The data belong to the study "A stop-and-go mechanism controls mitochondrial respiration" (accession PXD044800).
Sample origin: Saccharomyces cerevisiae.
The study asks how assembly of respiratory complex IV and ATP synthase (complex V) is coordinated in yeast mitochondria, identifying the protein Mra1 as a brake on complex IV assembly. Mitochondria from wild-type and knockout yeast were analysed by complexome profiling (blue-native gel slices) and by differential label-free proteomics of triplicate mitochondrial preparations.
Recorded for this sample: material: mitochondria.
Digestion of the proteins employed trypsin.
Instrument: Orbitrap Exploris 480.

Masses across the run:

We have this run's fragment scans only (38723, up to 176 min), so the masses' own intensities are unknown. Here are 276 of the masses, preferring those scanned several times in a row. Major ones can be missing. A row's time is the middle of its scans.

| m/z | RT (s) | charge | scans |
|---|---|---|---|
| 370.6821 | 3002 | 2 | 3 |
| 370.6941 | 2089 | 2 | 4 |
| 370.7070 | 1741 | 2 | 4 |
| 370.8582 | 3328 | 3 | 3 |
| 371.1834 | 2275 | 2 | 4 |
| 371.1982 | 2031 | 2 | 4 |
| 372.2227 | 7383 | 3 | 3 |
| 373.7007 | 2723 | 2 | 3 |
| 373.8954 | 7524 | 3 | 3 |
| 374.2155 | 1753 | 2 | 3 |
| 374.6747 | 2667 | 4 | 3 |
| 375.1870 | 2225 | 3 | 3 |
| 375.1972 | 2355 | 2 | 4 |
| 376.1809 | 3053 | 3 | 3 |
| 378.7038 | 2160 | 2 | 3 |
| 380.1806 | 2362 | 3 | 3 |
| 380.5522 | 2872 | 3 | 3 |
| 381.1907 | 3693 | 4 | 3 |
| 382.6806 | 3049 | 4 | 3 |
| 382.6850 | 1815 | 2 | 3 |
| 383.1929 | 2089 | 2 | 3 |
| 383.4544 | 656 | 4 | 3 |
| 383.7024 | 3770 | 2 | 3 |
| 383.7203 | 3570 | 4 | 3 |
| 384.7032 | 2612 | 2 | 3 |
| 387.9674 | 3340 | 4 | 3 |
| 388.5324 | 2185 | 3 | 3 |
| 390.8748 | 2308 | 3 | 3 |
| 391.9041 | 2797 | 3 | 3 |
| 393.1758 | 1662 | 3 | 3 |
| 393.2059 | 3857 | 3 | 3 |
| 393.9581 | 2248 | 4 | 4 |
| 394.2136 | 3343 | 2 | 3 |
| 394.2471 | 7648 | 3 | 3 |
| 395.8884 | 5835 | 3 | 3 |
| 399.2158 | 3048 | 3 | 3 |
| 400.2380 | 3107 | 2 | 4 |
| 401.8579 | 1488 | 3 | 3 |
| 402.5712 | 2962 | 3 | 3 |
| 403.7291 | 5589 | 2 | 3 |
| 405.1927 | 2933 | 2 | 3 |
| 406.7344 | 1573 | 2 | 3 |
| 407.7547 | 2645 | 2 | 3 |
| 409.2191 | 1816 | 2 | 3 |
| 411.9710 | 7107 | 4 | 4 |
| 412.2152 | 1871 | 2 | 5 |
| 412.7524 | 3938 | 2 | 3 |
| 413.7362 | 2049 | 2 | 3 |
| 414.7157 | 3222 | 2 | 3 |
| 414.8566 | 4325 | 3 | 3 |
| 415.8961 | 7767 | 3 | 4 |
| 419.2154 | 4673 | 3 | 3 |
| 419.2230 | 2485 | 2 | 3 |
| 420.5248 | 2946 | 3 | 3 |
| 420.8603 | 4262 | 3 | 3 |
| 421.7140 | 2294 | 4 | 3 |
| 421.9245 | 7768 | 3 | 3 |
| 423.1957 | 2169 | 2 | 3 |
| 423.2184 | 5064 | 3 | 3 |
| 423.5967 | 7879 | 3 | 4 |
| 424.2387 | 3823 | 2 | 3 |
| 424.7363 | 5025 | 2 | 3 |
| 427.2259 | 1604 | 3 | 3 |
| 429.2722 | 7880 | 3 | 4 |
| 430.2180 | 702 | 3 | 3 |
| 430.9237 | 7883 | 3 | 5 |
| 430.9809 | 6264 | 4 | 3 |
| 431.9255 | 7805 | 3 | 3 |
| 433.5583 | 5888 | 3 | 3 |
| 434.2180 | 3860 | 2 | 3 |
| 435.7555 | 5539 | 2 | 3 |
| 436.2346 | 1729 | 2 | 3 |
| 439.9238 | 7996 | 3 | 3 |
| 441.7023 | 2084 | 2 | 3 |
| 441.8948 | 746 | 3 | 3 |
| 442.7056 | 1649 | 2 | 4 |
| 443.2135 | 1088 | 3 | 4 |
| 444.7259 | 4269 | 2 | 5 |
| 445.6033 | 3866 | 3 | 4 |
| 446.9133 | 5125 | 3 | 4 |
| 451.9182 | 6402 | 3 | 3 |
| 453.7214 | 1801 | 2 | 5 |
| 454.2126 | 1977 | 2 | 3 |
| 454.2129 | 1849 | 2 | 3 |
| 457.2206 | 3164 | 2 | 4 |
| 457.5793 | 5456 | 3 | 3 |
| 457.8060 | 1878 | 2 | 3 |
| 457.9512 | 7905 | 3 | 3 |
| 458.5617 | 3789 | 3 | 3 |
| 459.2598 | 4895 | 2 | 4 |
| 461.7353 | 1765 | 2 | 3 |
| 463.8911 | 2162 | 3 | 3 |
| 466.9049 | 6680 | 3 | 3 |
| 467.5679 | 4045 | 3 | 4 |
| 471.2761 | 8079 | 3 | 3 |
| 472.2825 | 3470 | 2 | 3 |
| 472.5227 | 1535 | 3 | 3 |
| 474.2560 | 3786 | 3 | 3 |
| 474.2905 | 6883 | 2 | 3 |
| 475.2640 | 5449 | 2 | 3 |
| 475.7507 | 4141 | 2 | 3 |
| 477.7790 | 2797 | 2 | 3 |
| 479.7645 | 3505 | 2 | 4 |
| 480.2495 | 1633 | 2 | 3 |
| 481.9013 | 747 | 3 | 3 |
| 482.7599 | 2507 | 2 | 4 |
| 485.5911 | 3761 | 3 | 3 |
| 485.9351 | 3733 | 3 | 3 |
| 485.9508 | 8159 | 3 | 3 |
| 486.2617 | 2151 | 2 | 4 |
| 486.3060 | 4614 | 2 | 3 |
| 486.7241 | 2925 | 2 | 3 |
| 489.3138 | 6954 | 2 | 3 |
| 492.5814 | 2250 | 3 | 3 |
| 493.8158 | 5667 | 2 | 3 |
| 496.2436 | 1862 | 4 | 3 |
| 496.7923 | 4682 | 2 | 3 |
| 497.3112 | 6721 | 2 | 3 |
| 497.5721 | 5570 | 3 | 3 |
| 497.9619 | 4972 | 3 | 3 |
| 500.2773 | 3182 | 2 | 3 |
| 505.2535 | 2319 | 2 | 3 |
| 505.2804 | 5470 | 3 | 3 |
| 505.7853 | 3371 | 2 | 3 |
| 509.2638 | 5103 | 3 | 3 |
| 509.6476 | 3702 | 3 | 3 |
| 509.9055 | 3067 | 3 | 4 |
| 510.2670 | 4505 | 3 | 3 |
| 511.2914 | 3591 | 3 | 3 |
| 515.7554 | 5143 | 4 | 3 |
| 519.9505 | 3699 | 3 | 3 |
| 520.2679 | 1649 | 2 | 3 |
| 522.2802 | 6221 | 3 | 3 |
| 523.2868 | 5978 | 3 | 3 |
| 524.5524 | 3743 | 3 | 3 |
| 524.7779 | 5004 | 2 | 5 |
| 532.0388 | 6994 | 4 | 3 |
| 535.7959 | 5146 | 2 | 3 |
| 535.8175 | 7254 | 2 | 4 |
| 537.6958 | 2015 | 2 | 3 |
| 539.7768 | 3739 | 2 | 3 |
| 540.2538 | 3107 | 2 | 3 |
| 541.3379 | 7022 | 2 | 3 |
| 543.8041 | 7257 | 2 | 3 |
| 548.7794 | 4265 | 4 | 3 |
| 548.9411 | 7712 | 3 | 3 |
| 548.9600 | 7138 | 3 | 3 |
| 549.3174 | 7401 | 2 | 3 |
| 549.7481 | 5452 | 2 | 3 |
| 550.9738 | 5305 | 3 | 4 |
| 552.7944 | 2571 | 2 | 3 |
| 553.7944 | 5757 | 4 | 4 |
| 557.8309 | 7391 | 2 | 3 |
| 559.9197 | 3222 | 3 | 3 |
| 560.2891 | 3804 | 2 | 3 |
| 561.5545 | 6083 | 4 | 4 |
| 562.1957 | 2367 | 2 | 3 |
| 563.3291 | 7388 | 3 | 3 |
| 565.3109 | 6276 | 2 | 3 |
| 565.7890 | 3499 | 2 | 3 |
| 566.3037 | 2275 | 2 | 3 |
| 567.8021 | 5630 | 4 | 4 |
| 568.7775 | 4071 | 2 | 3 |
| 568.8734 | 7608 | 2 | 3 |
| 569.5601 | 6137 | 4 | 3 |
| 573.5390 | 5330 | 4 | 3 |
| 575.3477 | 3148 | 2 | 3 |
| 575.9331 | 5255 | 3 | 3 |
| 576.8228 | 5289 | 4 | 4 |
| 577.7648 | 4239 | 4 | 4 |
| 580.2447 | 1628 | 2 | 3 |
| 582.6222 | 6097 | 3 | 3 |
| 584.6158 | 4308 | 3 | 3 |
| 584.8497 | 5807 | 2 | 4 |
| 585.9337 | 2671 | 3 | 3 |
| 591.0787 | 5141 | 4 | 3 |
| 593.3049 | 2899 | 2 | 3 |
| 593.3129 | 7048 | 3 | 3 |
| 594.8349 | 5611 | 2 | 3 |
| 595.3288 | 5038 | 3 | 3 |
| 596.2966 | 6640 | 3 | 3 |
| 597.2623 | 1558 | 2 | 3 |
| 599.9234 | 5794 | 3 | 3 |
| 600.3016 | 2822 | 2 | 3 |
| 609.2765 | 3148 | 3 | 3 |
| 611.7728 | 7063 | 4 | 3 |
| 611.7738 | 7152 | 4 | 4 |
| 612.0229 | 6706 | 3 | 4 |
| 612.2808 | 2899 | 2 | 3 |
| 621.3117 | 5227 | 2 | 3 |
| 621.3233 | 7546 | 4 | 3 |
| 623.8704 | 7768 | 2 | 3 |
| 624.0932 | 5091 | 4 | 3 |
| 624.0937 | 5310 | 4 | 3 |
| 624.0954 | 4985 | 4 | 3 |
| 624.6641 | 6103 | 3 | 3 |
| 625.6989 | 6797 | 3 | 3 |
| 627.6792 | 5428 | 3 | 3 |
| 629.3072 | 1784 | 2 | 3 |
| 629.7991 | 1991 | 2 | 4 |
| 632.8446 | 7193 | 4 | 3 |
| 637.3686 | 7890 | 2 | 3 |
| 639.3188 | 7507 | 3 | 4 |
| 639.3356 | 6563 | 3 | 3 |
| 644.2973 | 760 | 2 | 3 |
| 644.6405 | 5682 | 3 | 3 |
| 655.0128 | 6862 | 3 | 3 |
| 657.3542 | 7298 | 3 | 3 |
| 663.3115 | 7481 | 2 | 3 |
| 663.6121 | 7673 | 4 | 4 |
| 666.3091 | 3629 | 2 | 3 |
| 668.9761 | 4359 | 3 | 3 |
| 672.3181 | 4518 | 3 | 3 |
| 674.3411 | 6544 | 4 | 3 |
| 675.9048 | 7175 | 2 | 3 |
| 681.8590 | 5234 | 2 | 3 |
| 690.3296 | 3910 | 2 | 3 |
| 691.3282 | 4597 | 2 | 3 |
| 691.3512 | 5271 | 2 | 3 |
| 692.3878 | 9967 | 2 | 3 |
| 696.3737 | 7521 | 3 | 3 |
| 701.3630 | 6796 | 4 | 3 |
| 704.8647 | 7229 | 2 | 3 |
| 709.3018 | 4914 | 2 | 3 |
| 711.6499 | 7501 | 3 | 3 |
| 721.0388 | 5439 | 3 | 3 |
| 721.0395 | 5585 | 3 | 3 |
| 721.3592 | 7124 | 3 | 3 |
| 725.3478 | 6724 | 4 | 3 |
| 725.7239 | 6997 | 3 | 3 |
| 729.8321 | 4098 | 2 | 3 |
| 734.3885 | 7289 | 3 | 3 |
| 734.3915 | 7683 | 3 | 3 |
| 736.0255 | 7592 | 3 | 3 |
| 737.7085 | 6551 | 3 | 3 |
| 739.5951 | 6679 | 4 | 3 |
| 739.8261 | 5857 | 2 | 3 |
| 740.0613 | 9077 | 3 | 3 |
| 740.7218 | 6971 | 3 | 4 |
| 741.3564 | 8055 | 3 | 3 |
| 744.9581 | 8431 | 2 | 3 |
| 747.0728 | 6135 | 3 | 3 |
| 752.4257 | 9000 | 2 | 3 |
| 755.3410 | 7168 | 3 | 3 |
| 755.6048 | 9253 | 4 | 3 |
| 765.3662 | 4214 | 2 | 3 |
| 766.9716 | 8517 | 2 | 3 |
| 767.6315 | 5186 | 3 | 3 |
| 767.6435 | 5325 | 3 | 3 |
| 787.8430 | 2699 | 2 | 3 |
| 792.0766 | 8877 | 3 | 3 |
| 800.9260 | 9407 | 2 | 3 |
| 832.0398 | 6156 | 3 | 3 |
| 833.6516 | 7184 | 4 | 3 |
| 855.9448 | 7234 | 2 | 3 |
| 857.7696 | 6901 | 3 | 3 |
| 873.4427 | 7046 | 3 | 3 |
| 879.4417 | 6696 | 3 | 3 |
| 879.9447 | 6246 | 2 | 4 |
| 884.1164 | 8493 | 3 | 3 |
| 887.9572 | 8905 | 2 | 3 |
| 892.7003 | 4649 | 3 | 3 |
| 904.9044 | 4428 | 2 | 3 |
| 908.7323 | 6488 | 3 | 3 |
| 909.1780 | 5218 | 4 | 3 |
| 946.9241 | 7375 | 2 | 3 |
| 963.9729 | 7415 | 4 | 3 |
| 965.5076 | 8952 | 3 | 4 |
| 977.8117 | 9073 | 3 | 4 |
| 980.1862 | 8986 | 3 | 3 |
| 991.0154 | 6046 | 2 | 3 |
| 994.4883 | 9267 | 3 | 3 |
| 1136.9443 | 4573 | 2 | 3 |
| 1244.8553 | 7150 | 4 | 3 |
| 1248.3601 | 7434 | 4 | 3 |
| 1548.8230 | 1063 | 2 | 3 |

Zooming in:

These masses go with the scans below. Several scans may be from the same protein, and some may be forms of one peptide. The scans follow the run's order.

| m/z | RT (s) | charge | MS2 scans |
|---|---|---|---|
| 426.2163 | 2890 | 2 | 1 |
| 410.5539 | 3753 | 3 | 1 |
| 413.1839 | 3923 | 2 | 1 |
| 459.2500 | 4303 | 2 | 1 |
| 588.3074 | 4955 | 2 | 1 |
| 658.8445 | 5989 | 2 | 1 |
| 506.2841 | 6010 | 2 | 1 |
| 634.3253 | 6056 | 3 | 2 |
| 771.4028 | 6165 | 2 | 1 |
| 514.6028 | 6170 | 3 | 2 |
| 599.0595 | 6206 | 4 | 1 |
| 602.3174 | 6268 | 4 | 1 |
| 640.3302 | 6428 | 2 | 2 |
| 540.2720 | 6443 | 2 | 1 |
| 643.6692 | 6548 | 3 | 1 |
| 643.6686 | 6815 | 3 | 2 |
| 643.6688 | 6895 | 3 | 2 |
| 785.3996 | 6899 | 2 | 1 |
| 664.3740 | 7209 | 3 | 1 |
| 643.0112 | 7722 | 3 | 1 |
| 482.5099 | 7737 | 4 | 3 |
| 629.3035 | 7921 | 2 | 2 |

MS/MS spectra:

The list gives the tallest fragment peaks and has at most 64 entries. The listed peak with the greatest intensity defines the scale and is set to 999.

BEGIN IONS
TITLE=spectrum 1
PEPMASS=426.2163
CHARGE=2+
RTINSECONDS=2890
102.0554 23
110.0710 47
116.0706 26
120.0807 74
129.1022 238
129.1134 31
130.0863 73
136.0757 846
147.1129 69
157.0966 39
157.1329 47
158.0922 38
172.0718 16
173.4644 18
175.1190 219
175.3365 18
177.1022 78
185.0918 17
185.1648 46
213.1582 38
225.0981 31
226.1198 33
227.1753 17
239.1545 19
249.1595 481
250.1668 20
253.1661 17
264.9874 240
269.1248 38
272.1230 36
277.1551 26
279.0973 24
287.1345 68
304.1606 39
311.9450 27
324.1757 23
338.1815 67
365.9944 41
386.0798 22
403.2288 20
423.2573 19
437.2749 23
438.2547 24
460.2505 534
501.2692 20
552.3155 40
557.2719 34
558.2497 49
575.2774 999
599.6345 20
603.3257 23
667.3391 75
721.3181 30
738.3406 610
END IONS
Assignments:
- 175.1190: y1
- 304.1606: y2
- 403.2288: y3
- 460.2505: y4
- 575.2774: y5
- 738.3406: y6
- 277.1551: b2
- 158.0922: y1-NH3
- 287.1345: y2-NH3
- 557.2719: y5-H2O
- 558.2497: y5-NH3
- 721.3181: y6-NH3
- 249.1595: a2
- 129.1022: GV-CO internal
- 157.0966: GV internal
- 272.1230: DGV internal
- 279.0973: YD internal
- 102.0554: immonium E
- 129.1134: immonium R
- 136.0757: immonium Y
Sequence: LYDGVER
How sure: secure, 99%
Source protein: Cytochrome b-c1 complex subunit 2, mitochondrial (QCR2, P07257)

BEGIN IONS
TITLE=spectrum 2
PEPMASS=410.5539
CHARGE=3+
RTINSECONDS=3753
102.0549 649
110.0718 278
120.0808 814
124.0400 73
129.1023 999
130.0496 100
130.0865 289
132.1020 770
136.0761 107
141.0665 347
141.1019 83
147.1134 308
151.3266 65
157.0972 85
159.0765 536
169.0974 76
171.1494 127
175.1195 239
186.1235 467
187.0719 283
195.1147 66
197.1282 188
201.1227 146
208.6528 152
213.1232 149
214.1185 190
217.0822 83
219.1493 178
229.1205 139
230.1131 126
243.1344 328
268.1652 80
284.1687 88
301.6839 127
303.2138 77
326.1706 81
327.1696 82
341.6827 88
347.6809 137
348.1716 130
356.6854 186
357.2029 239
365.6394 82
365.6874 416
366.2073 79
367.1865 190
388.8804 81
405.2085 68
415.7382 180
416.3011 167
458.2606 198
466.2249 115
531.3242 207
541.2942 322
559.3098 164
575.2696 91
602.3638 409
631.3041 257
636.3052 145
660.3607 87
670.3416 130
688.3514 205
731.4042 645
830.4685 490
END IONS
Assignments:
- 175.1195: y1
- 303.2138: y2
- 416.3011: y3
- 208.6528: y3++
- 531.3242: y4
- 602.3638: y5
- 301.6839: y5++
- 731.4042: y6
- 366.2073: y6++
- 830.4685: y7
- 415.7382: y7++
- 187.0719: b2
- 357.2029: y6-H2O++
- 159.0765: a2
- 102.0549: immonium E
Sequence: GENVVEADLKR
How sure: secure, 99%
Source protein: Cytochrome b-c1 complex subunit 2, mitochondrial (QCR2, P07257)

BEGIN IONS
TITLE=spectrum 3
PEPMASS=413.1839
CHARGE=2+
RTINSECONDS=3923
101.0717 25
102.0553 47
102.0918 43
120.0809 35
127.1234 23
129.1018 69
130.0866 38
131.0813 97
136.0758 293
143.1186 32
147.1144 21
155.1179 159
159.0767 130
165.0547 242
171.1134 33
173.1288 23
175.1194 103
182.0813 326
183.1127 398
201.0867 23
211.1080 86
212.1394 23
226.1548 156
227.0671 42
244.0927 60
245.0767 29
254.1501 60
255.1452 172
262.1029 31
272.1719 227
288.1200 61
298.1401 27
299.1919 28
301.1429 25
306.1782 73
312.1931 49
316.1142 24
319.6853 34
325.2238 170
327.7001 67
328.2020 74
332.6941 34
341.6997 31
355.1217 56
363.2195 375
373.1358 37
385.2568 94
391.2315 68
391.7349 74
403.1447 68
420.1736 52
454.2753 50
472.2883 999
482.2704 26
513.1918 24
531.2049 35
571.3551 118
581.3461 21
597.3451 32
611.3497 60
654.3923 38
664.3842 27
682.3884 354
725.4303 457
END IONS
Assignments:
- 182.0813: y1
- 159.0767: b2
- 288.1200: b3
- 403.1447: b4
- 531.2049: b5
- 513.1918: b5-H2O
- 131.0813: a2
- 101.0717: immonium Q
- 102.0553: immonium E
- 136.0758: immonium Y
Sequence: SAEDQLY
How sure: favoured, 75%
Source protein: Cytochrome b-c1 complex subunit 2, mitochondrial (QCR2, P07257), if the peptide is right

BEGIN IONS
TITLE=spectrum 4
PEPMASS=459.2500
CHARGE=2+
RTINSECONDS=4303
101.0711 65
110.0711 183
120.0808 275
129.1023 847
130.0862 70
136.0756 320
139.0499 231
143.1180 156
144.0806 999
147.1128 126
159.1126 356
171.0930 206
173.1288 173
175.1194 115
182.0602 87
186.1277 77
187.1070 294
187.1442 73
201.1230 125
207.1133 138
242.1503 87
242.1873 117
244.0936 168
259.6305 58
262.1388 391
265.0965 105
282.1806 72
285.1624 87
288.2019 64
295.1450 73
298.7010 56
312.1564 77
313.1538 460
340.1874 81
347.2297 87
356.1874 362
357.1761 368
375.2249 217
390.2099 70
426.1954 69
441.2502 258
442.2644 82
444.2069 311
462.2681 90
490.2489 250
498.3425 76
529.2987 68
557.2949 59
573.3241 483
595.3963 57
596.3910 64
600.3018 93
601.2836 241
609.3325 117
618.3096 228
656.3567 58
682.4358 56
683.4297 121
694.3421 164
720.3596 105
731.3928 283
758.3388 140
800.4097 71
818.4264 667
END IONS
Assignments:
- 262.1388: y2
- 375.2249: y3
- 490.2489: y4
- 618.3096: y5
- 731.3928: y6
- 818.4264: y7
- 187.1070: b2
- 656.3567: b6
- 600.3018: y5-H2O
- 601.2836: y5-NH3
- 800.4097: y7-H2O
- 282.1806: b3-H2O
- 159.1126: a2
- 357.1761: LQD internal
- 444.2069: SLQD internal
- 101.0711: immonium Q
Sequence: VSLQDIKD
How sure: secure, 99%
Source protein: Cytochrome b-c1 complex subunit 2, mitochondrial (QCR2, P07257)

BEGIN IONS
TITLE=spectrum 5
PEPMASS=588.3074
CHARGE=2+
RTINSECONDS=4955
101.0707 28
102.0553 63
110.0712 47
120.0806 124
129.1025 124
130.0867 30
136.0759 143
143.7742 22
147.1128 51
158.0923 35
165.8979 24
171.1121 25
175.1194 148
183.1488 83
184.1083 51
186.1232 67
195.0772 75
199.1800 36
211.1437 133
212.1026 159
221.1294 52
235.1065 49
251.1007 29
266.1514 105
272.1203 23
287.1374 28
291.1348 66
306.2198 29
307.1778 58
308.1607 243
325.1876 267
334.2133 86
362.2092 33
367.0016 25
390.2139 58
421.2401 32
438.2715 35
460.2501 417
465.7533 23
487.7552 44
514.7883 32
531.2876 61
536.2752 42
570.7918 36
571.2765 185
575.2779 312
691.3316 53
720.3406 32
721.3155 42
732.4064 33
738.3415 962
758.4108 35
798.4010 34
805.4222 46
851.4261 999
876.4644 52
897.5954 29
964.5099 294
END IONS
Relative to scan 1, the neutral mass is about 324.18 Da heavier. Recurring here: that scan's y1, y4, y5 and y6.
Assignments:
- 175.1194: y1
- 460.2501: y4
- 575.2779: y5
- 738.3415: y6
- 851.4261: y7
- 964.5099: y8
- 531.2876: y9++
- 212.1026: b2
- 325.1876: b3
- 438.2715: b4
- 158.0923: y1-NH3
- 287.1374: y2-NH3
- 721.3155: y6-NH3
- 195.0772: b2-NH3
- 307.1778: b3-H2O
- 308.1607: b3-NH3
- 421.2401: b4-NH3
- 184.1083: a2
- 183.1488: PL-CO internal
- 211.1437: PL internal
- 102.0553: immonium E
- 136.0759: immonium Y
Sequence: NPLLYDGVER
How sure: secure, 99%
Source protein: Cytochrome b-c1 complex subunit 2, mitochondrial (QCR2, P07257)

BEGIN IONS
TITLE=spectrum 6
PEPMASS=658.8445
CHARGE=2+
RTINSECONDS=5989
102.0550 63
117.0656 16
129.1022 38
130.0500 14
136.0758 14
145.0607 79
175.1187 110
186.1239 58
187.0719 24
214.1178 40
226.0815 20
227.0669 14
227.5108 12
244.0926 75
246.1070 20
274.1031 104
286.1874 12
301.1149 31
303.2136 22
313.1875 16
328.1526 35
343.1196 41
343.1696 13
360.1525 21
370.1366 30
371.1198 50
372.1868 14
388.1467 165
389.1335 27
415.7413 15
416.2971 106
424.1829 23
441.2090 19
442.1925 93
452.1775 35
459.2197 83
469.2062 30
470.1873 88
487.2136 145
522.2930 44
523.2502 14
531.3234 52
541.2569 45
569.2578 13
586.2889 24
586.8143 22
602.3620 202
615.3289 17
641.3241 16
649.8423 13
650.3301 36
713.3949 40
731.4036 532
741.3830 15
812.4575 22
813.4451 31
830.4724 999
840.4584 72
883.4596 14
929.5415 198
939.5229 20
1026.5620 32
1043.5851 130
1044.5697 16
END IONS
Relative to scan 2, this peptide measures about 87.03 Da heavier. Shared peaks include scan 2's y1, y2, y3, y4, y5, y6, y7 and y7++. Moved by the same mass: that scan's b2 to 274.1031 (b3 here).
Assignments:
- 175.1187: y1
- 303.2136: y2
- 416.2971: y3
- 531.3234: y4
- 602.3620: y5
- 731.4036: y6
- 830.4724: y7
- 415.7413: y7++
- 929.5415: y8
- 1043.5851: y9
- 522.2930: y9++
- 586.8143: y10++
- 615.3289: y11++
- 145.0607: b2
- 274.1031: b3
- 388.1467: b4
- 487.2136: b5
- 286.1874: y2-NH3
- 713.3949: y6-H2O
- 812.4575: y7-H2O
- 813.4451: y7-NH3
- 1026.5620: y9-NH3
- 370.1366: b4-H2O
- 371.1198: b4-NH3
- 469.2062: b5-H2O
- 470.1873: b5-NH3
- 569.2578: b6-NH3
- 117.0656: a2
- 246.1070: a3
- 360.1525: a4
- 459.2197: a5
- 649.8423: prec-H2O++
- 650.3301: prec-NH3++
- 186.1239: NV-CO internal
- 187.0719: GE internal
- 214.1178: NV internal
- 226.0815: EN-H2O internal
- 244.0926: EN internal
- 301.1149: GEN internal
- 313.1875: NVV internal
- 102.0550: immonium E
Sequence: SGENVVEADLKR
How sure: secure, 99%
Source protein: Cytochrome b-c1 complex subunit 2, mitochondrial (QCR2, P07257)

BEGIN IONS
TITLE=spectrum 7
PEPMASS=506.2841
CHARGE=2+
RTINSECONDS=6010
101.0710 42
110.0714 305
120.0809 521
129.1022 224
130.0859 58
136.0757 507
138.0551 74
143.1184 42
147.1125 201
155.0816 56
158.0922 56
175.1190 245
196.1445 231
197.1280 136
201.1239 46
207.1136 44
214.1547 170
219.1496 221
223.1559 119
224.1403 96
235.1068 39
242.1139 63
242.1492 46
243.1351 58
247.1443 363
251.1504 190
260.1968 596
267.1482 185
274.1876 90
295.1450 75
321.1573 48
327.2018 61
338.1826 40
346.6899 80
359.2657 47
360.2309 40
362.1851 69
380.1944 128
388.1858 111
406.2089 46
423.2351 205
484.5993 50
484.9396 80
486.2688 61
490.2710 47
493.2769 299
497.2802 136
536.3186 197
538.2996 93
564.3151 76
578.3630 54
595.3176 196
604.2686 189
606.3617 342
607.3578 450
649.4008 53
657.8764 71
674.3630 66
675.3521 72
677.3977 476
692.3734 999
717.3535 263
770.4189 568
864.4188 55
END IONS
Assignments:
- 175.1190: y1
- 423.2351: y3
- 536.3186: y4
- 607.3578: y5
- 770.4189: y6
- 242.1492: b2
- 158.0922: y1-NH3
- 406.2089: y3-NH3
- 224.1403: b2-H2O
- 388.1858: b3-NH3
- 101.0710: a1
- 214.1547: a2
- 497.2802: prec-H2O++
- 120.0809: immonium F
- 136.0757: immonium Y
Sequence: QLYAITFR
How sure: secure, 99%
Source protein: Cytochrome b-c1 complex subunit 2, mitochondrial (QCR2, P07257)

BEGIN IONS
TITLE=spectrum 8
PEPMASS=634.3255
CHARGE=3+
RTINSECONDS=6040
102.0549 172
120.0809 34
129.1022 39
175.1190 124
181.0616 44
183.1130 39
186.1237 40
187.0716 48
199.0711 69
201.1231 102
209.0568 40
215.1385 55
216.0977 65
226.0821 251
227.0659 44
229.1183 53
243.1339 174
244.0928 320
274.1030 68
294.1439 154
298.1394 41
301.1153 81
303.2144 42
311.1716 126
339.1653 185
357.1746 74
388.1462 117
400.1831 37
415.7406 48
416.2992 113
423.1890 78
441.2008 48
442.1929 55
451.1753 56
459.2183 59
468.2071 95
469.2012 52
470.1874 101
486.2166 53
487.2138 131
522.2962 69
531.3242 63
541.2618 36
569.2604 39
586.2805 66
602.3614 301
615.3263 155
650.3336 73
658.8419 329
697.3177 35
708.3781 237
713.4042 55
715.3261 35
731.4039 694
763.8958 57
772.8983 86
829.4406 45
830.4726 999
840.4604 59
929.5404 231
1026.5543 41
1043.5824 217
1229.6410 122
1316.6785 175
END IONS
Compared with scan 6, this peptide measures about 584.28 Da heavier. Recurring here: that scan's y5, y6, y7, y7++, y8, y9, y9++ and y11++.
Assignments:
- 175.1190: y1
- 303.2144: y2
- 416.2992: y3
- 531.3242: y4
- 602.3614: y5
- 731.4039: y6
- 830.4726: y7
- 415.7406: y7++
- 929.5404: y8
- 1043.5824: y9
- 522.2962: y9++
- 1229.6410: y11
- 615.3263: y11++
- 1316.6785: y12
- 658.8419: y12++
- 708.3781: y13++
- 772.8983: y14++
- 829.4406: y15++
- 244.0928: b2
- 357.1746: b3
- 486.2166: b4
- 1026.5543: y9-NH3
- 650.3336: y12-NH3++
- 763.8958: y14-H2O++
- 226.0821: b2-H2O
- 227.0659: b2-NH3
- 339.1653: b3-H2O
- 468.2071: b4-H2O
- 102.0549: a1
- 216.0977: a2
- 187.0716: GE internal
- 201.1231: EV-CO internal
- 215.1385: LE-CO internal
- 229.1183: EV internal
- 243.1339: LE internal
- 274.1030: SGE internal
- 301.1153: GEN internal
- 388.1462: SGEN internal
- 400.1831: GENV internal
Sequence: ENLEVSGENVVEADLKR
How sure: secure, 99%
Source protein: Cytochrome b-c1 complex subunit 2, mitochondrial (QCR2, P07257)

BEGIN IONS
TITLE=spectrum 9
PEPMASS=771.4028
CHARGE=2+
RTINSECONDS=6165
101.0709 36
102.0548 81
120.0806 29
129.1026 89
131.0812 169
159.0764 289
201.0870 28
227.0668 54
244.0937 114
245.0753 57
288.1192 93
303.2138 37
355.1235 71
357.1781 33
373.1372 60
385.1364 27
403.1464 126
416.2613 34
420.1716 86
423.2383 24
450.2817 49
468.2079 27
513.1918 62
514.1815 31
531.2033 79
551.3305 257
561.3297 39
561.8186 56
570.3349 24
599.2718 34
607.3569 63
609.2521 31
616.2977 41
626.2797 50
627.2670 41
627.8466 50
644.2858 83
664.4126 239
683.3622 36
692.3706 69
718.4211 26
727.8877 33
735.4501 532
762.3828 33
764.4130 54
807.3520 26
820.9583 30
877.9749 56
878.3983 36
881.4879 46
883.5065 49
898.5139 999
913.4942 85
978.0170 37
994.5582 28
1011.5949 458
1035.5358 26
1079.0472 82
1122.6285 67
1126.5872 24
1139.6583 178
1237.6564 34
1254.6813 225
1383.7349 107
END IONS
Assignments:
- 303.2138: y2
- 450.2817: y3
- 551.3305: y4
- 664.4126: y5
- 735.4501: y6
- 898.5139: y7
- 1011.5949: y8
- 1139.6583: y9
- 570.3349: y9++
- 1254.6813: y10
- 627.8466: y10++
- 1383.7349: y11
- 692.3706: y11++
- 727.8877: y12++
- 159.0764: b2
- 288.1192: b3
- 403.1464: b4
- 531.2033: b5
- 644.2858: b6
- 807.3520: b7
- 878.3983: b8
- 129.1026: y1-H2O
- 718.4211: y6-NH3
- 881.4879: y7-NH3
- 1122.6285: y9-NH3
- 561.3297: y9-H2O++
- 561.8186: y9-NH3++
- 1237.6564: y10-NH3
- 683.3622: y11-H2O++
- 385.1364: b4-H2O
- 513.1918: b5-H2O
- 514.1815: b5-NH3
- 626.2797: b6-H2O
- 627.2670: b6-NH3
- 131.0812: a2
- 616.2977: a6
- 201.0870: AE internal
- 227.0668: ED-H2O internal
- 244.0937: DQ internal
- 245.0753: ED internal
- 355.1235: EDQ-H2O internal
- 357.1781: DQL internal
- 373.1372: EDQ internal
- 101.0709: immonium Q
- 102.0548: immonium E
- 120.0806: immonium F
Sequence: SAEDQLYAITFRK
How sure: secure, 99%
Source protein: Cytochrome b-c1 complex subunit 2, mitochondrial (QCR2, P07257)

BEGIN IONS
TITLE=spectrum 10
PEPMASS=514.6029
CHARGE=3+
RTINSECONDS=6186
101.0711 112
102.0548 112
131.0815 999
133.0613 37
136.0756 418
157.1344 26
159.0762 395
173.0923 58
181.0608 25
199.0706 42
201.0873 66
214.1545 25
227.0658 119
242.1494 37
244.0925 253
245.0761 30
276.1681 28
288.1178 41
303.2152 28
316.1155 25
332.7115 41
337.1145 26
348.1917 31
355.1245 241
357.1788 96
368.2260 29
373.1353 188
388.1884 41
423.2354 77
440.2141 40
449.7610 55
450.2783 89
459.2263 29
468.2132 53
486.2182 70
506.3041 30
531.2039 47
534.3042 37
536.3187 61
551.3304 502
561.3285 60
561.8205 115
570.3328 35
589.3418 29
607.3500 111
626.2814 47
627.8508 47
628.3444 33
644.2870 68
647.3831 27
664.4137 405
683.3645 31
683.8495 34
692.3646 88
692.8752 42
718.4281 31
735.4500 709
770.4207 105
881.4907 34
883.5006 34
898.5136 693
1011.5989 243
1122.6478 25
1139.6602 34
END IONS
Same neutral mass as scan 9, in a different charge state and at about the same time. Recurring here: scan 9's y5, y6, y7, y8, y9, y9++, y10++ and y11++.
Assignments:
- 303.2152: y2
- 450.2783: y3
- 551.3304: y4
- 276.1681: y4++
- 664.4137: y5
- 332.7115: y5++
- 735.4500: y6
- 368.2260: y6++
- 898.5136: y7
- 449.7610: y7++
- 1011.5989: y8
- 506.3041: y8++
- 1139.6602: y9
- 570.3328: y9++
- 627.8508: y10++
- 692.3646: y11++
- 159.0762: b2
- 288.1178: b3
- 531.2039: b5
- 644.2870: b6
- 534.3042: y4-NH3
- 647.3831: y5-NH3
- 718.4281: y6-NH3
- 881.4907: y7-NH3
- 561.3285: y9-H2O++
- 561.8205: y9-NH3++
- 683.3645: y11-H2O++
- 683.8495: y11-NH3++
- 626.2814: b6-H2O
- 131.0815: a2
- 173.0923: AE-CO internal
- 201.0873: AE internal
- 214.1545: QL-CO internal
- 227.0658: ED-H2O internal
- 242.1494: QL internal
- 244.0925: DQ internal
- 245.0761: ED internal
- 316.1155: AED internal
- 348.1917: LYA internal
- 355.1245: EDQ-H2O internal
- 357.1788: DQL internal
- 373.1353: EDQ internal
- 486.2182: EDQL internal
- 101.0711: immonium Q
- 102.0548: immonium E
- 136.0756: immonium Y
Sequence: SAEDQLYAITFRK
How sure: secure, 99%
Source protein: Cytochrome b-c1 complex subunit 2, mitochondrial (QCR2, P07257)

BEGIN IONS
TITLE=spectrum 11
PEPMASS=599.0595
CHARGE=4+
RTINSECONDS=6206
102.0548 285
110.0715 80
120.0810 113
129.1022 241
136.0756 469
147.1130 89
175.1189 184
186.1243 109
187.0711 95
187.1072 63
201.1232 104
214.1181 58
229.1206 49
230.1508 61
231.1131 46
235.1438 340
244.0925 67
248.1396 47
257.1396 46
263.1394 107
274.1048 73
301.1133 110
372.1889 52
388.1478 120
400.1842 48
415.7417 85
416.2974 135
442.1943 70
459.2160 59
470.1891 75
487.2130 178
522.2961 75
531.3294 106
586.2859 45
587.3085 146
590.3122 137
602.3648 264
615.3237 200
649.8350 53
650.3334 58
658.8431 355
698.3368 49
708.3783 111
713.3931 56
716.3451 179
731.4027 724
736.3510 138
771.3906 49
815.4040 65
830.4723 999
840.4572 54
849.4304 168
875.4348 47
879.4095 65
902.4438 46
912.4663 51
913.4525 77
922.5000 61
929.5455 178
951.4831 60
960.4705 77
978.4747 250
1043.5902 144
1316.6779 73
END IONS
Relative to scan 8, the neutral mass is about 492.25 Da heavier. Recurring here: that scan's y7++, y8, y9, y9++, y11++, y12, y12++ and y13++. Moved by the same mass: that scan's b2 to 736.3510 (b6 here), b3 to 849.4304 (b7 here), b4 to 978.4747 (b8 here).
Assignments:
- 175.1189: y1
- 416.2974: y3
- 531.3294: y4
- 602.3648: y5
- 731.4027: y6
- 830.4723: y7
- 415.7417: y7++
- 929.5455: y8
- 1043.5902: y9
- 522.2961: y9++
- 615.3237: y11++
- 1316.6779: y12
- 658.8431: y12++
- 708.3783: y13++
- 951.4831: y17++
- 263.1394: b2
- 736.3510: b6
- 849.4304: b7
- 978.4747: b8
- 713.3931: y6-H2O
- 649.8350: y12-H2O++
- 650.3334: y12-NH3++
- 960.4705: b8-H2O
- 235.1438: a2
- 186.1243: NV-CO internal
- 187.0711: GE internal
- 187.1072: VS internal
- 214.1181: NV internal
- 230.1508: TK internal
- 244.0925: EN internal
- 274.1048: SGE internal
- 301.1133: GEN internal
- 388.1478: SGEN internal
- 400.1842: GENV internal
- 102.0548: immonium E
- 136.0756: immonium Y
Sequence: VYTKEN[Deamidated]LEVSGENVVEADLKR
How sure: probable, 95%
Source protein: Cytochrome b-c1 complex subunit 2, mitochondrial (QCR2, P07257)

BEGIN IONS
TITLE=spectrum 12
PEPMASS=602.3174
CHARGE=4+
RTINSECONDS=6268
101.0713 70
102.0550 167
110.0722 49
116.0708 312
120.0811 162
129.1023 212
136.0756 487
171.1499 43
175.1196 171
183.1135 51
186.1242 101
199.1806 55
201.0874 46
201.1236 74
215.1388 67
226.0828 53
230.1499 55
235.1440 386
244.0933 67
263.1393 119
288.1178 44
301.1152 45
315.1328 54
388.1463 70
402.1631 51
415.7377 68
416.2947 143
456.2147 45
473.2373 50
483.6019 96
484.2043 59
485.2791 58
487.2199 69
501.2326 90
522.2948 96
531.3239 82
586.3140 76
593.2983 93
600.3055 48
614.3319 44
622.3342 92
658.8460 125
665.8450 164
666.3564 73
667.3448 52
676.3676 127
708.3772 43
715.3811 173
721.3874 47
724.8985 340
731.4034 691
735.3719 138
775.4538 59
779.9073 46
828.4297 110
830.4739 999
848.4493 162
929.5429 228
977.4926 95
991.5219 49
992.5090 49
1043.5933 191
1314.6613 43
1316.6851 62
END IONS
Against scan 11, this peptide measures about 13.03 Da heavier. Recurring here: that scan's y3, y4, y6, y7, y7++, y8, y9 and y9++.
Assignments:
- 175.1196: y1
- 416.2947: y3
- 531.3239: y4
- 731.4034: y6
- 830.4739: y7
- 415.7377: y7++
- 929.5429: y8
- 1043.5933: y9
- 522.2948: y9++
- 622.3342: y11++
- 665.8450: y12++
- 715.3811: y13++
- 779.9073: y14++
- 263.1393: b2
- 735.3719: b6
- 848.4493: b7
- 977.4926: b8
- 235.1440: a2
- 201.0874: GE[Methyl] internal
- 226.0828: EN-H2O internal
- 230.1499: TK internal
- 244.0933: EN internal
- 288.1178: SGE[Methyl] internal
- 402.1631: SGE[Methyl]N internal
- 473.2373: TKEN internal
- 102.0550: immonium E
- 136.0756: immonium Y
Sequence: VYTKENLEVSGE[Methyl]NVVEADLKR
How sure: favoured, 80%
Competing matches: VYTKENLE[Methyl]VSGENVVEADLKR, outside chance, 5%
Source protein: Cytochrome b-c1 complex subunit 2, mitochondrial (QCR2, P07257)

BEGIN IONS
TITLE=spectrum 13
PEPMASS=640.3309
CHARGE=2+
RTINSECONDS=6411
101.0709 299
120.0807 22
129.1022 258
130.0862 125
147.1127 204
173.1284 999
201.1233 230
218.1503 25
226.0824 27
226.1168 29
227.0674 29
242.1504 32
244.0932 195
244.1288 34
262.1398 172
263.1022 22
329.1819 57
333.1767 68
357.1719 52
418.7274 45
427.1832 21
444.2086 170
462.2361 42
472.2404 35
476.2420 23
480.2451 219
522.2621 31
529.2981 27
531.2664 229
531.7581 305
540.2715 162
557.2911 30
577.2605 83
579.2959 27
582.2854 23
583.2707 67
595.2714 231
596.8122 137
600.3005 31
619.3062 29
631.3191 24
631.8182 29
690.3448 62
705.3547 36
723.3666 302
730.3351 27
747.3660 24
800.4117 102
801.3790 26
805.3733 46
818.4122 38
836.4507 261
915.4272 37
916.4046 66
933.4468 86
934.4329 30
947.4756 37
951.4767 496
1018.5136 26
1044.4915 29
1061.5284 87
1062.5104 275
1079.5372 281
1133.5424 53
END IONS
Assignments:
- 147.1127: y1
- 262.1398: y2
- 333.1767: y3
- 480.2451: y4
- 595.2714: y5
- 723.3666: y6
- 836.4507: y7
- 418.7274: y7++
- 951.4767: y8
- 476.2420: y8++
- 1079.5372: y9
- 540.2715: y9++
- 596.8122: y10++
- 201.1233: b2
- 329.1819: b3
- 444.2086: b4
- 557.2911: b5
- 800.4117: b7
- 947.4756: b8
- 1018.5136: b9
- 1133.5424: b10
- 129.1022: y1-H2O
- 130.0862: y1-NH3
- 244.1288: y2-H2O
- 462.2361: y4-H2O
- 577.2605: y5-H2O
- 705.3547: y6-H2O
- 1061.5284: y9-H2O
- 1062.5104: y9-NH3
- 531.2664: y9-H2O++
- 531.7581: y9-NH3++
- 427.1832: b4-NH3
- 173.1284: a2
- 529.2981: a5
- 631.3191: prec-H2O++
- 631.8182: prec-NH3++
- 242.1504: LQ internal
- 244.0932: QD internal
- 263.1022: DF internal
- 472.2404: DIKD internal
- 101.0709: immonium Q
- 120.0807: immonium F
Sequence: SLQDIKDFADK
How sure: secure, 99%
Source protein: Cytochrome b-c1 complex subunit 2, mitochondrial (QCR2, P07257)

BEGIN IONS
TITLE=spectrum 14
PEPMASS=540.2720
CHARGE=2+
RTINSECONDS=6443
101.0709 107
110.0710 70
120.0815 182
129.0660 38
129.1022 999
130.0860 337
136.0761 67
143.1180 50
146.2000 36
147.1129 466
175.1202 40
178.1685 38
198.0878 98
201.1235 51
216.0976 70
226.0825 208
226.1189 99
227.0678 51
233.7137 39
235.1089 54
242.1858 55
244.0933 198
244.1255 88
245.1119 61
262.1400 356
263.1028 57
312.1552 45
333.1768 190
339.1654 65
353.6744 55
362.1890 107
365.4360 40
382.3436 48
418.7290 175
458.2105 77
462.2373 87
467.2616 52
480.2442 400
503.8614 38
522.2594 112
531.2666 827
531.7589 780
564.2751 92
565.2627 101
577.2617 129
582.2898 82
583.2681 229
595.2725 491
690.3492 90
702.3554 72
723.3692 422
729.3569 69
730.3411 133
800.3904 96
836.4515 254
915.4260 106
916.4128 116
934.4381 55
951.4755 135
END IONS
Relative to scan 13, the neutral mass is about 200.12 Da lighter. Shared peaks include scan 13's y2, y3, y4, y5, y6, y7, y7++ and y8. Shifted by that mass: scan 13's b4 to 244.0933 (b2 here).
Assignments:
- 147.1129: y1
- 262.1400: y2
- 333.1768: y3
- 480.2442: y4
- 595.2725: y5
- 723.3692: y6
- 362.1890: y6++
- 836.4515: y7
- 418.7290: y7++
- 951.4755: y8
- 244.0933: b2
- 129.1022: y1-H2O
- 130.0860: y1-NH3
- 245.1119: y2-NH3
- 462.2373: y4-H2O
- 577.2617: y5-H2O
- 353.6744: y6-NH3++
- 226.0825: b2-H2O
- 227.0678: b2-NH3
- 339.1654: b3-H2O
- 467.2616: b4-H2O
- 582.2898: b5-H2O
- 583.2681: b5-NH3
- 729.3569: b6-H2O
- 730.3411: b6-NH3
- 800.3904: b7-H2O
- 915.4260: b8-H2O
- 916.4128: b8-NH3
- 458.2105: b8-H2O++
- 101.0709: a1
- 216.0976: a2
- 531.2666: prec-H2O++
- 531.7589: prec-NH3++
- 235.1089: DF-CO internal
- 242.1858: IK internal
- 263.1028: DF internal
- 120.0815: immonium F
Sequence: QDIKDFADK
How sure: secure, 99%
Source protein: Cytochrome b-c1 complex subunit 2, mitochondrial (QCR2, P07257)

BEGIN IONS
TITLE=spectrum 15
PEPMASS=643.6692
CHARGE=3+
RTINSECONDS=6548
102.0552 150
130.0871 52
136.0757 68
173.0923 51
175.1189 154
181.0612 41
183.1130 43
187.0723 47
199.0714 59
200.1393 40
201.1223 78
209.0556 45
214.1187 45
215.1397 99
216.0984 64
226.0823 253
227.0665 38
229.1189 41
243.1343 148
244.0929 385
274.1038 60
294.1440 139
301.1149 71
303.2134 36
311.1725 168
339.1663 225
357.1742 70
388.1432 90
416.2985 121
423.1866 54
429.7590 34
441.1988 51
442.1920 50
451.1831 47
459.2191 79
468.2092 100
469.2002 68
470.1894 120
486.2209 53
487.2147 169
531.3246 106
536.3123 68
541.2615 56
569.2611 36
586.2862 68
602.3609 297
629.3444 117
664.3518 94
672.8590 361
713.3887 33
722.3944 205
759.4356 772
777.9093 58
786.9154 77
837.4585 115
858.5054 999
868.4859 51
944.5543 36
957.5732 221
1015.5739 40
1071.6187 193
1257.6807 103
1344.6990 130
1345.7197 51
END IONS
Assignments: -
Sequence: no peptide assigned

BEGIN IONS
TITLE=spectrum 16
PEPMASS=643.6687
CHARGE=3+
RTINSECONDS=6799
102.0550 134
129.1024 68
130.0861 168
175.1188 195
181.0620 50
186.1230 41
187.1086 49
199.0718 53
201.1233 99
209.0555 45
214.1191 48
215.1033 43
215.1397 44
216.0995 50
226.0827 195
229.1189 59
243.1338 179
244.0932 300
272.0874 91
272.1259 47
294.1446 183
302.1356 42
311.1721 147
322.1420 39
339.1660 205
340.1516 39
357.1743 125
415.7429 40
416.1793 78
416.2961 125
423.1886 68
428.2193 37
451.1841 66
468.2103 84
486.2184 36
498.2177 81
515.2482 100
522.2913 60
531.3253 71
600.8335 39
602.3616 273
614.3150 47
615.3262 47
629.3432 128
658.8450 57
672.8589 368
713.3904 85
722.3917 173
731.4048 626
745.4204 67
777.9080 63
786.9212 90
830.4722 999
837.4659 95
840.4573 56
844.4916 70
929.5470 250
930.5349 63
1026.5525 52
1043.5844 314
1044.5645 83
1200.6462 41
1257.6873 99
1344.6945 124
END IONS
Assignments: -
Sequence: no confident match

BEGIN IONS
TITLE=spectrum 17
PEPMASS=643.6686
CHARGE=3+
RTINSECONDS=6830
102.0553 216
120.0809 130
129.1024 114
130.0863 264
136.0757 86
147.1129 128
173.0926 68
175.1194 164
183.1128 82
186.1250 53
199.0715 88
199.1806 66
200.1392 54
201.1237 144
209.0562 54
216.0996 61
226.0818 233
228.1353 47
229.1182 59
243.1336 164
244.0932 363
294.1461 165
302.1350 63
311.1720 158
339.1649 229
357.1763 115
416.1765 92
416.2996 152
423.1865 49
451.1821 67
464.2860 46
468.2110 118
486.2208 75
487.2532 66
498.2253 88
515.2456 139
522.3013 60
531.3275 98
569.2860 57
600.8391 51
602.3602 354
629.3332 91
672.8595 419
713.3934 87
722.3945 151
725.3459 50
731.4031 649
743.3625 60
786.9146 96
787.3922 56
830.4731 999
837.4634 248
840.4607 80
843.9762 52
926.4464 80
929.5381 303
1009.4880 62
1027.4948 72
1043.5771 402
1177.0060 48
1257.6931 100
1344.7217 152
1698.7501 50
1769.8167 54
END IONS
Assignments: -
Sequence: none found

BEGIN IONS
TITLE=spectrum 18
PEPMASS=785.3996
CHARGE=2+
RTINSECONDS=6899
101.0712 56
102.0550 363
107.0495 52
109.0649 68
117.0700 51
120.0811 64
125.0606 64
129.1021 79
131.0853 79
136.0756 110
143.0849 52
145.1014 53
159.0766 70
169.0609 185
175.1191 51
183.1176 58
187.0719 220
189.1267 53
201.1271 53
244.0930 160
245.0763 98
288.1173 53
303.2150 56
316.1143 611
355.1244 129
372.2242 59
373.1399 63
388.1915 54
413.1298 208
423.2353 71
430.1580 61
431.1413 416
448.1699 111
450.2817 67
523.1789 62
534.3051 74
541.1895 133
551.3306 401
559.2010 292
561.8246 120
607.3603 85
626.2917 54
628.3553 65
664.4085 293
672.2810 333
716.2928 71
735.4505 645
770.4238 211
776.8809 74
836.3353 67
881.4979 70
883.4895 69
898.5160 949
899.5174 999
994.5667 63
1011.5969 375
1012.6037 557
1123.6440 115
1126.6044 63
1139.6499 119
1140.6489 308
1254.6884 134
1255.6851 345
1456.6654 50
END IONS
Against scan 9, this peptide measures about 27.99 Da heavier. Shared peaks include that scan's y3, y4, y5, y6, y7, y8, y9 and y10. Shifted by that mass: scan 9's b2 to 187.0719, b3 to 316.1143, b4 to 431.1413, b5 to 559.2010, b6 to 672.2810.
Assignments:
- 303.2150: y2
- 450.2817: y3
- 551.3306: y4
- 664.4085: y5
- 735.4505: y6
- 898.5160: y7
- 1011.5969: y8
- 1139.6499: y9
- 1254.6884: y10
- 187.0719: b2
- 316.1143: b3
- 431.1413: b4
- 559.2010: b5
- 672.2810: b6
- 129.1021: y1-H2O
- 534.3051: y4-NH3
- 881.4979: y7-NH3
- 994.5667: y8-NH3
- 561.8246: y9-NH3++
- 169.0609: b2-H2O
- 413.1298: b4-H2O
- 541.1895: b5-H2O
- 159.0766: a2
- 288.1173: a3
- 776.8809: prec-NH3++
- 244.0930: DQ internal
- 245.0763: ED internal
- 101.0712: immonium Q
- 102.0550: immonium E
- 120.0811: immonium F
- 136.0756: immonium Y
- 899.5174: y7 13C
Sequence: [Formyl]-SAEDQLYAITFRK
How sure: probable, 85%
Source protein: Cytochrome b-c1 complex subunit 2, mitochondrial (QCR2, P07257)

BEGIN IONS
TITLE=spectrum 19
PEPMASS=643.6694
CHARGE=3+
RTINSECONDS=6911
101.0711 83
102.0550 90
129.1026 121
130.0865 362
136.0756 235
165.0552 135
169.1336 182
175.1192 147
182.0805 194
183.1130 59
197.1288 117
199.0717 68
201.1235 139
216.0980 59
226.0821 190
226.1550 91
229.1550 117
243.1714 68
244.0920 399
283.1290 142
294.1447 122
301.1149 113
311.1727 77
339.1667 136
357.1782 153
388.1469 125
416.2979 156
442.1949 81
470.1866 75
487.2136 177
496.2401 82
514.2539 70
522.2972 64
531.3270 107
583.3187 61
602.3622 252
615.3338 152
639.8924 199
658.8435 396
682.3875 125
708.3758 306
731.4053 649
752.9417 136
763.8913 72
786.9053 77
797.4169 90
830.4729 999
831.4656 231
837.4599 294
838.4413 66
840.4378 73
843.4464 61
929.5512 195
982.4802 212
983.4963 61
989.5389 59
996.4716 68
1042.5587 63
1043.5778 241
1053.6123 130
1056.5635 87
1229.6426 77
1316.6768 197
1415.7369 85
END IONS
Assignments: -
Sequence: no reliable match

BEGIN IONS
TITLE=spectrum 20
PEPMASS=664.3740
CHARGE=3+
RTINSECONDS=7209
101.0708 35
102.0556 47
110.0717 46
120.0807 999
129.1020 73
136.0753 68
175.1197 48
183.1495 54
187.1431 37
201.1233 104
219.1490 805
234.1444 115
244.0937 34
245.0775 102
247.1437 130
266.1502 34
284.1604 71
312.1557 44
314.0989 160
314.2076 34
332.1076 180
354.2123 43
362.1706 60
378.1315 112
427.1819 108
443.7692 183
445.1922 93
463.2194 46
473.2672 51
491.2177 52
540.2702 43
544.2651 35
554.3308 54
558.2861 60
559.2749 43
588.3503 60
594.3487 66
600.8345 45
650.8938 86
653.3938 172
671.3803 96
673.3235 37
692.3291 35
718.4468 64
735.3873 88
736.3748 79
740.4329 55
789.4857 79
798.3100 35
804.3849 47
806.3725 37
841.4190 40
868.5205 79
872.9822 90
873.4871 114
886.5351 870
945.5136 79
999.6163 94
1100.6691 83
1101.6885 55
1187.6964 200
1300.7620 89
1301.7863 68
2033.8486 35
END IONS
Assignments:
- 234.1444: y2
- 718.4468: y7
- 789.4857: y8
- 886.5351: y9
- 443.7692: y9++
- 999.6163: y10
- 1100.6691: y11
- 1187.6964: y12
- 594.3487: y12++
- 1300.7620: y13
- 650.8938: y13++
- 872.9822: y17++
- 247.1437: b2
- 362.1706: b3
- 491.2177: b4
- 129.1020: y1-H2O
- 868.5205: y9-H2O
- 673.3235: b6-H2O
- 219.1490: a2
- 463.2194: a4
- 201.1233: SL internal
- 245.0775: DE internal
- 314.0989: DES-H2O internal
- 314.2076: SLL internal
- 332.1076: DES internal
- 354.2123: PAGK internal
- 445.1922: DESL internal
- 554.3308: PAGKSL internal
- 102.0556: immonium E
- 120.0807: immonium F
- 873.4871: y17++ 13C
Sequence: FVDESLLSTLPAGKSLVSK
How sure: secure, 99%
Source protein: Cytochrome b-c1 complex subunit 2, mitochondrial (QCR2, P07257)

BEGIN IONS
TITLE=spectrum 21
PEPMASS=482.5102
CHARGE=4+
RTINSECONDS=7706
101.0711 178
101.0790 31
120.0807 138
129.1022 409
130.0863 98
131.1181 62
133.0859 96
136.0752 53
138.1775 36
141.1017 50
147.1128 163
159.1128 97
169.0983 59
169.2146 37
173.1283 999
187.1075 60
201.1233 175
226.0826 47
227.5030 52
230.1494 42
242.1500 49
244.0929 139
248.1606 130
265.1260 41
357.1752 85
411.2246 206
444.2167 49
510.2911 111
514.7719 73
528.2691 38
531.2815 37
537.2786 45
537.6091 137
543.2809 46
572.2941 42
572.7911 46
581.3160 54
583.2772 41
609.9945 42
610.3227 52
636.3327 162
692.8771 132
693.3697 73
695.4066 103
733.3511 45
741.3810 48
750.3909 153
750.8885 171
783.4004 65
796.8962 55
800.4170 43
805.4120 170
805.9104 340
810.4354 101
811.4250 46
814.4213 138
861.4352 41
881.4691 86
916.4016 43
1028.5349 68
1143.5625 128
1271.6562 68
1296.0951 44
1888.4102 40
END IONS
Assignments:
- 147.1128: y1
- 248.1606: y2
- 411.2246: y3
- 510.2911: y4
- 695.4066: y5
- 810.4354: y6
- 881.4691: y7
- 1028.5349: y8
- 514.7719: y8++
- 1143.5625: y9
- 572.2941: y9++
- 1271.6562: y10
- 636.3327: y10++
- 692.8771: y11++
- 750.3909: y12++
- 814.4213: y13++
- 609.9945: y15+++
- 187.1075: b2
- 543.2809: b5
- 129.1022: y1-H2O
- 130.0863: y1-NH3
- 230.1494: y2-H2O
- 741.3810: y12-H2O++
- 805.4120: y13-H2O++
- 805.9104: y13-NH3++
- 169.0983: b2-H2O
- 159.1128: a2
- 173.1283: SL-CO internal
- 201.1233: SL internal
- 242.1500: LQ internal
- 244.0929: QD internal
- 357.1752: LQD internal
- 101.0711: immonium Q
- 120.0807: immonium F
- 136.0752: immonium Y
- 572.7911: y9++ 13C
- 750.8885: y12++ 13C
Sequence: VSLQDIKDFADK[Carbamidomethyl]VYTK
How sure: probable, 90%
Source protein: Cytochrome b-c1 complex subunit 2, mitochondrial (QCR2, P07257)

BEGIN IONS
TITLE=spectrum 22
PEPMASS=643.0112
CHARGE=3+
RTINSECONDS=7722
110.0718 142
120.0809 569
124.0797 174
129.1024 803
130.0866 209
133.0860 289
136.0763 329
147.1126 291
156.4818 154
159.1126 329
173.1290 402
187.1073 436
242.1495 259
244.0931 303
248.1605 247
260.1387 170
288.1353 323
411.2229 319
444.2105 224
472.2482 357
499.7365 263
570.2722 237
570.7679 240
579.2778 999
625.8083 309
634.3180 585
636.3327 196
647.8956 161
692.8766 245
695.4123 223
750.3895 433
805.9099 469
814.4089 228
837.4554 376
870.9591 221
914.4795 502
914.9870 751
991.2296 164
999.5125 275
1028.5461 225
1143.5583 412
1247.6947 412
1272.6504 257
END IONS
The same neutral mass as scan 21, in a different charge state and at about the same time. Recurring here: that scan's y3, y5, y8, y9, y10++, y11++, y12++ and y13++.
Assignments:
- 147.1126: y1
- 248.1605: y2
- 411.2229: y3
- 695.4123: y5
- 1028.5461: y8
- 1143.5583: y9
- 636.3327: y10++
- 692.8766: y11++
- 750.3895: y12++
- 814.4089: y13++
- 870.9591: y14++
- 914.4795: y15++
- 187.1073: b2
- 129.1024: y1-H2O
- 130.0866: y1-NH3
- 805.9099: y13-NH3++
- 159.1126: a2
- 242.1495: LQ internal
- 244.0931: QD internal
- 444.2105: SLQD internal
- 120.0809: immonium F
- 136.0763: immonium Y
- 914.9870: y15++ 13C
Sequence: VSLQDIKDFADK[Carbamidomethyl]VYTK
How sure: favoured, 70%
Source protein: Cytochrome b-c1 complex subunit 2, mitochondrial (QCR2, P07257), if the peptide is right

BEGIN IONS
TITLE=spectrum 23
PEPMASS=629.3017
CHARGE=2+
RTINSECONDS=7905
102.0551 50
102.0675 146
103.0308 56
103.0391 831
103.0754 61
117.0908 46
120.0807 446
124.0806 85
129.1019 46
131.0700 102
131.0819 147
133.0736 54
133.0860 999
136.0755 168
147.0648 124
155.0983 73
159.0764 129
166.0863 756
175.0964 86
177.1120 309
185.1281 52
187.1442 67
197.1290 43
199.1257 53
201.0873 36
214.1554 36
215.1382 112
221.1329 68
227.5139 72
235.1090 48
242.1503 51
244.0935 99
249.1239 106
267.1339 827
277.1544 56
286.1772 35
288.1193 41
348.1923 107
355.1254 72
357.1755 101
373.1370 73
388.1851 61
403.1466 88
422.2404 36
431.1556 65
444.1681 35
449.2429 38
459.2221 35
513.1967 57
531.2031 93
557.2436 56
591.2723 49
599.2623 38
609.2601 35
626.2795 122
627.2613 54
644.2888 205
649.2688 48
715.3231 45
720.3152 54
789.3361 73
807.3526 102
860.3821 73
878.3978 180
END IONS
Against scan 10, the neutral mass is about 284.20 Da lighter. Shared peaks include that scan's b2, b3, b5 and b6. Moved by the same mass: that scan's y3 to 166.0863 (y1 here), y4 to 267.1339 (y2 here).
Assignments:
- 166.0863: y1
- 267.1339: y2
- 159.0764: b2
- 288.1193: b3
- 403.1466: b4
- 531.2031: b5
- 644.2888: b6
- 807.3526: b7
- 878.3978: b8
- 249.1239: y2-H2O
- 513.1967: b5-H2O
- 626.2795: b6-H2O
- 627.2613: b6-NH3
- 789.3361: b7-H2O
- 860.3821: b8-H2O
- 131.0819: a2
- 185.1281: AI internal
- 187.1442: IT-CO internal
- 197.1290: IT-H2O internal
- 201.0873: AE internal
- 214.1554: QL-CO internal
- 215.1382: IT internal
- 235.1090: YA internal
- 242.1503: QL internal
- 244.0935: DQ internal
- 277.1544: LY internal
- 286.1772: AIT internal
- 348.1923: LYA internal
- 355.1254: EDQ-H2O internal
- 357.1755: DQL internal
- 373.1370: EDQ internal
- 449.2429: YAIT internal
- 102.0551: immonium E
- 120.0807: immonium F
- 136.0755: immonium Y
Sequence: SAEDQLYAITF
How sure: secure, 99%
Source protein: Cytochrome b-c1 complex subunit 2, mitochondrial (QCR2, P07257)

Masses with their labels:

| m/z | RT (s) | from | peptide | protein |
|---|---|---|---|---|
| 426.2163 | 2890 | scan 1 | LYDGVER | QCR2 |
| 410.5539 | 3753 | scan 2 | GENVVEADLKR | QCR2 |
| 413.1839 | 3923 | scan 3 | SAEDQLY (uncertain) | QCR2, if the peptide is right |
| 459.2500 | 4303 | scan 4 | VSLQDIKD | QCR2 |
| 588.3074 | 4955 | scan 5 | NPLLYDGVER | QCR2 |
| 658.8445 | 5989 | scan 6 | SGENVVEADLKR | QCR2 |
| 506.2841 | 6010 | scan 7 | QLYAITFR | QCR2 |
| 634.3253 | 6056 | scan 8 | ENLEVSGENVVEADLKR | QCR2 |
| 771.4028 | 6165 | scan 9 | SAEDQLYAITFRK | QCR2 |
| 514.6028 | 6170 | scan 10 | SAEDQLYAITFRK | QCR2 |
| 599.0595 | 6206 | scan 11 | VYTKEN[Deamidated]LEVSGENVVEADLKR | QCR2 |
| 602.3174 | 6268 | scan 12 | VYTKENLEVSGE[Methyl]NVVEADLKR (site uncertain) | QCR2 |
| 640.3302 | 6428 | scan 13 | SLQDIKDFADK | QCR2 |
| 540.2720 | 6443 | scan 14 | QDIKDFADK | QCR2 |
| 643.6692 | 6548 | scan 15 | unknown | - |
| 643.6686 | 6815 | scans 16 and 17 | unknown | - |
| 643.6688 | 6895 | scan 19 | unknown | - |
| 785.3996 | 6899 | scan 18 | [Formyl]-SAEDQLYAITFRK | QCR2 |
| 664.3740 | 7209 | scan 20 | FVDESLLSTLPAGKSLVSK | QCR2 |
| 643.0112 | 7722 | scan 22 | VSLQDIKDFADK[Carbamidomethyl]VYTK (uncertain) | QCR2, if the peptide is right |
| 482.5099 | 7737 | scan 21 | VSLQDIKDFADK[Carbamidomethyl]VYTK | QCR2 |
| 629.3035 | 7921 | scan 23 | SAEDQLYAITF | QCR2 |

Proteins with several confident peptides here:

- Scans 1, 2, 4, 5, 6, 7, 8, 9, 10, 11, 12, 13, 14, 18, 20, 21 and 23: 14 peptides of Cytochrome b-c1 complex subunit 2, mitochondrial (QCR2, P07257). These scans cover residues 141-153 and 157-218 of its 368 residues. Scans 3 and 22 may belong here too.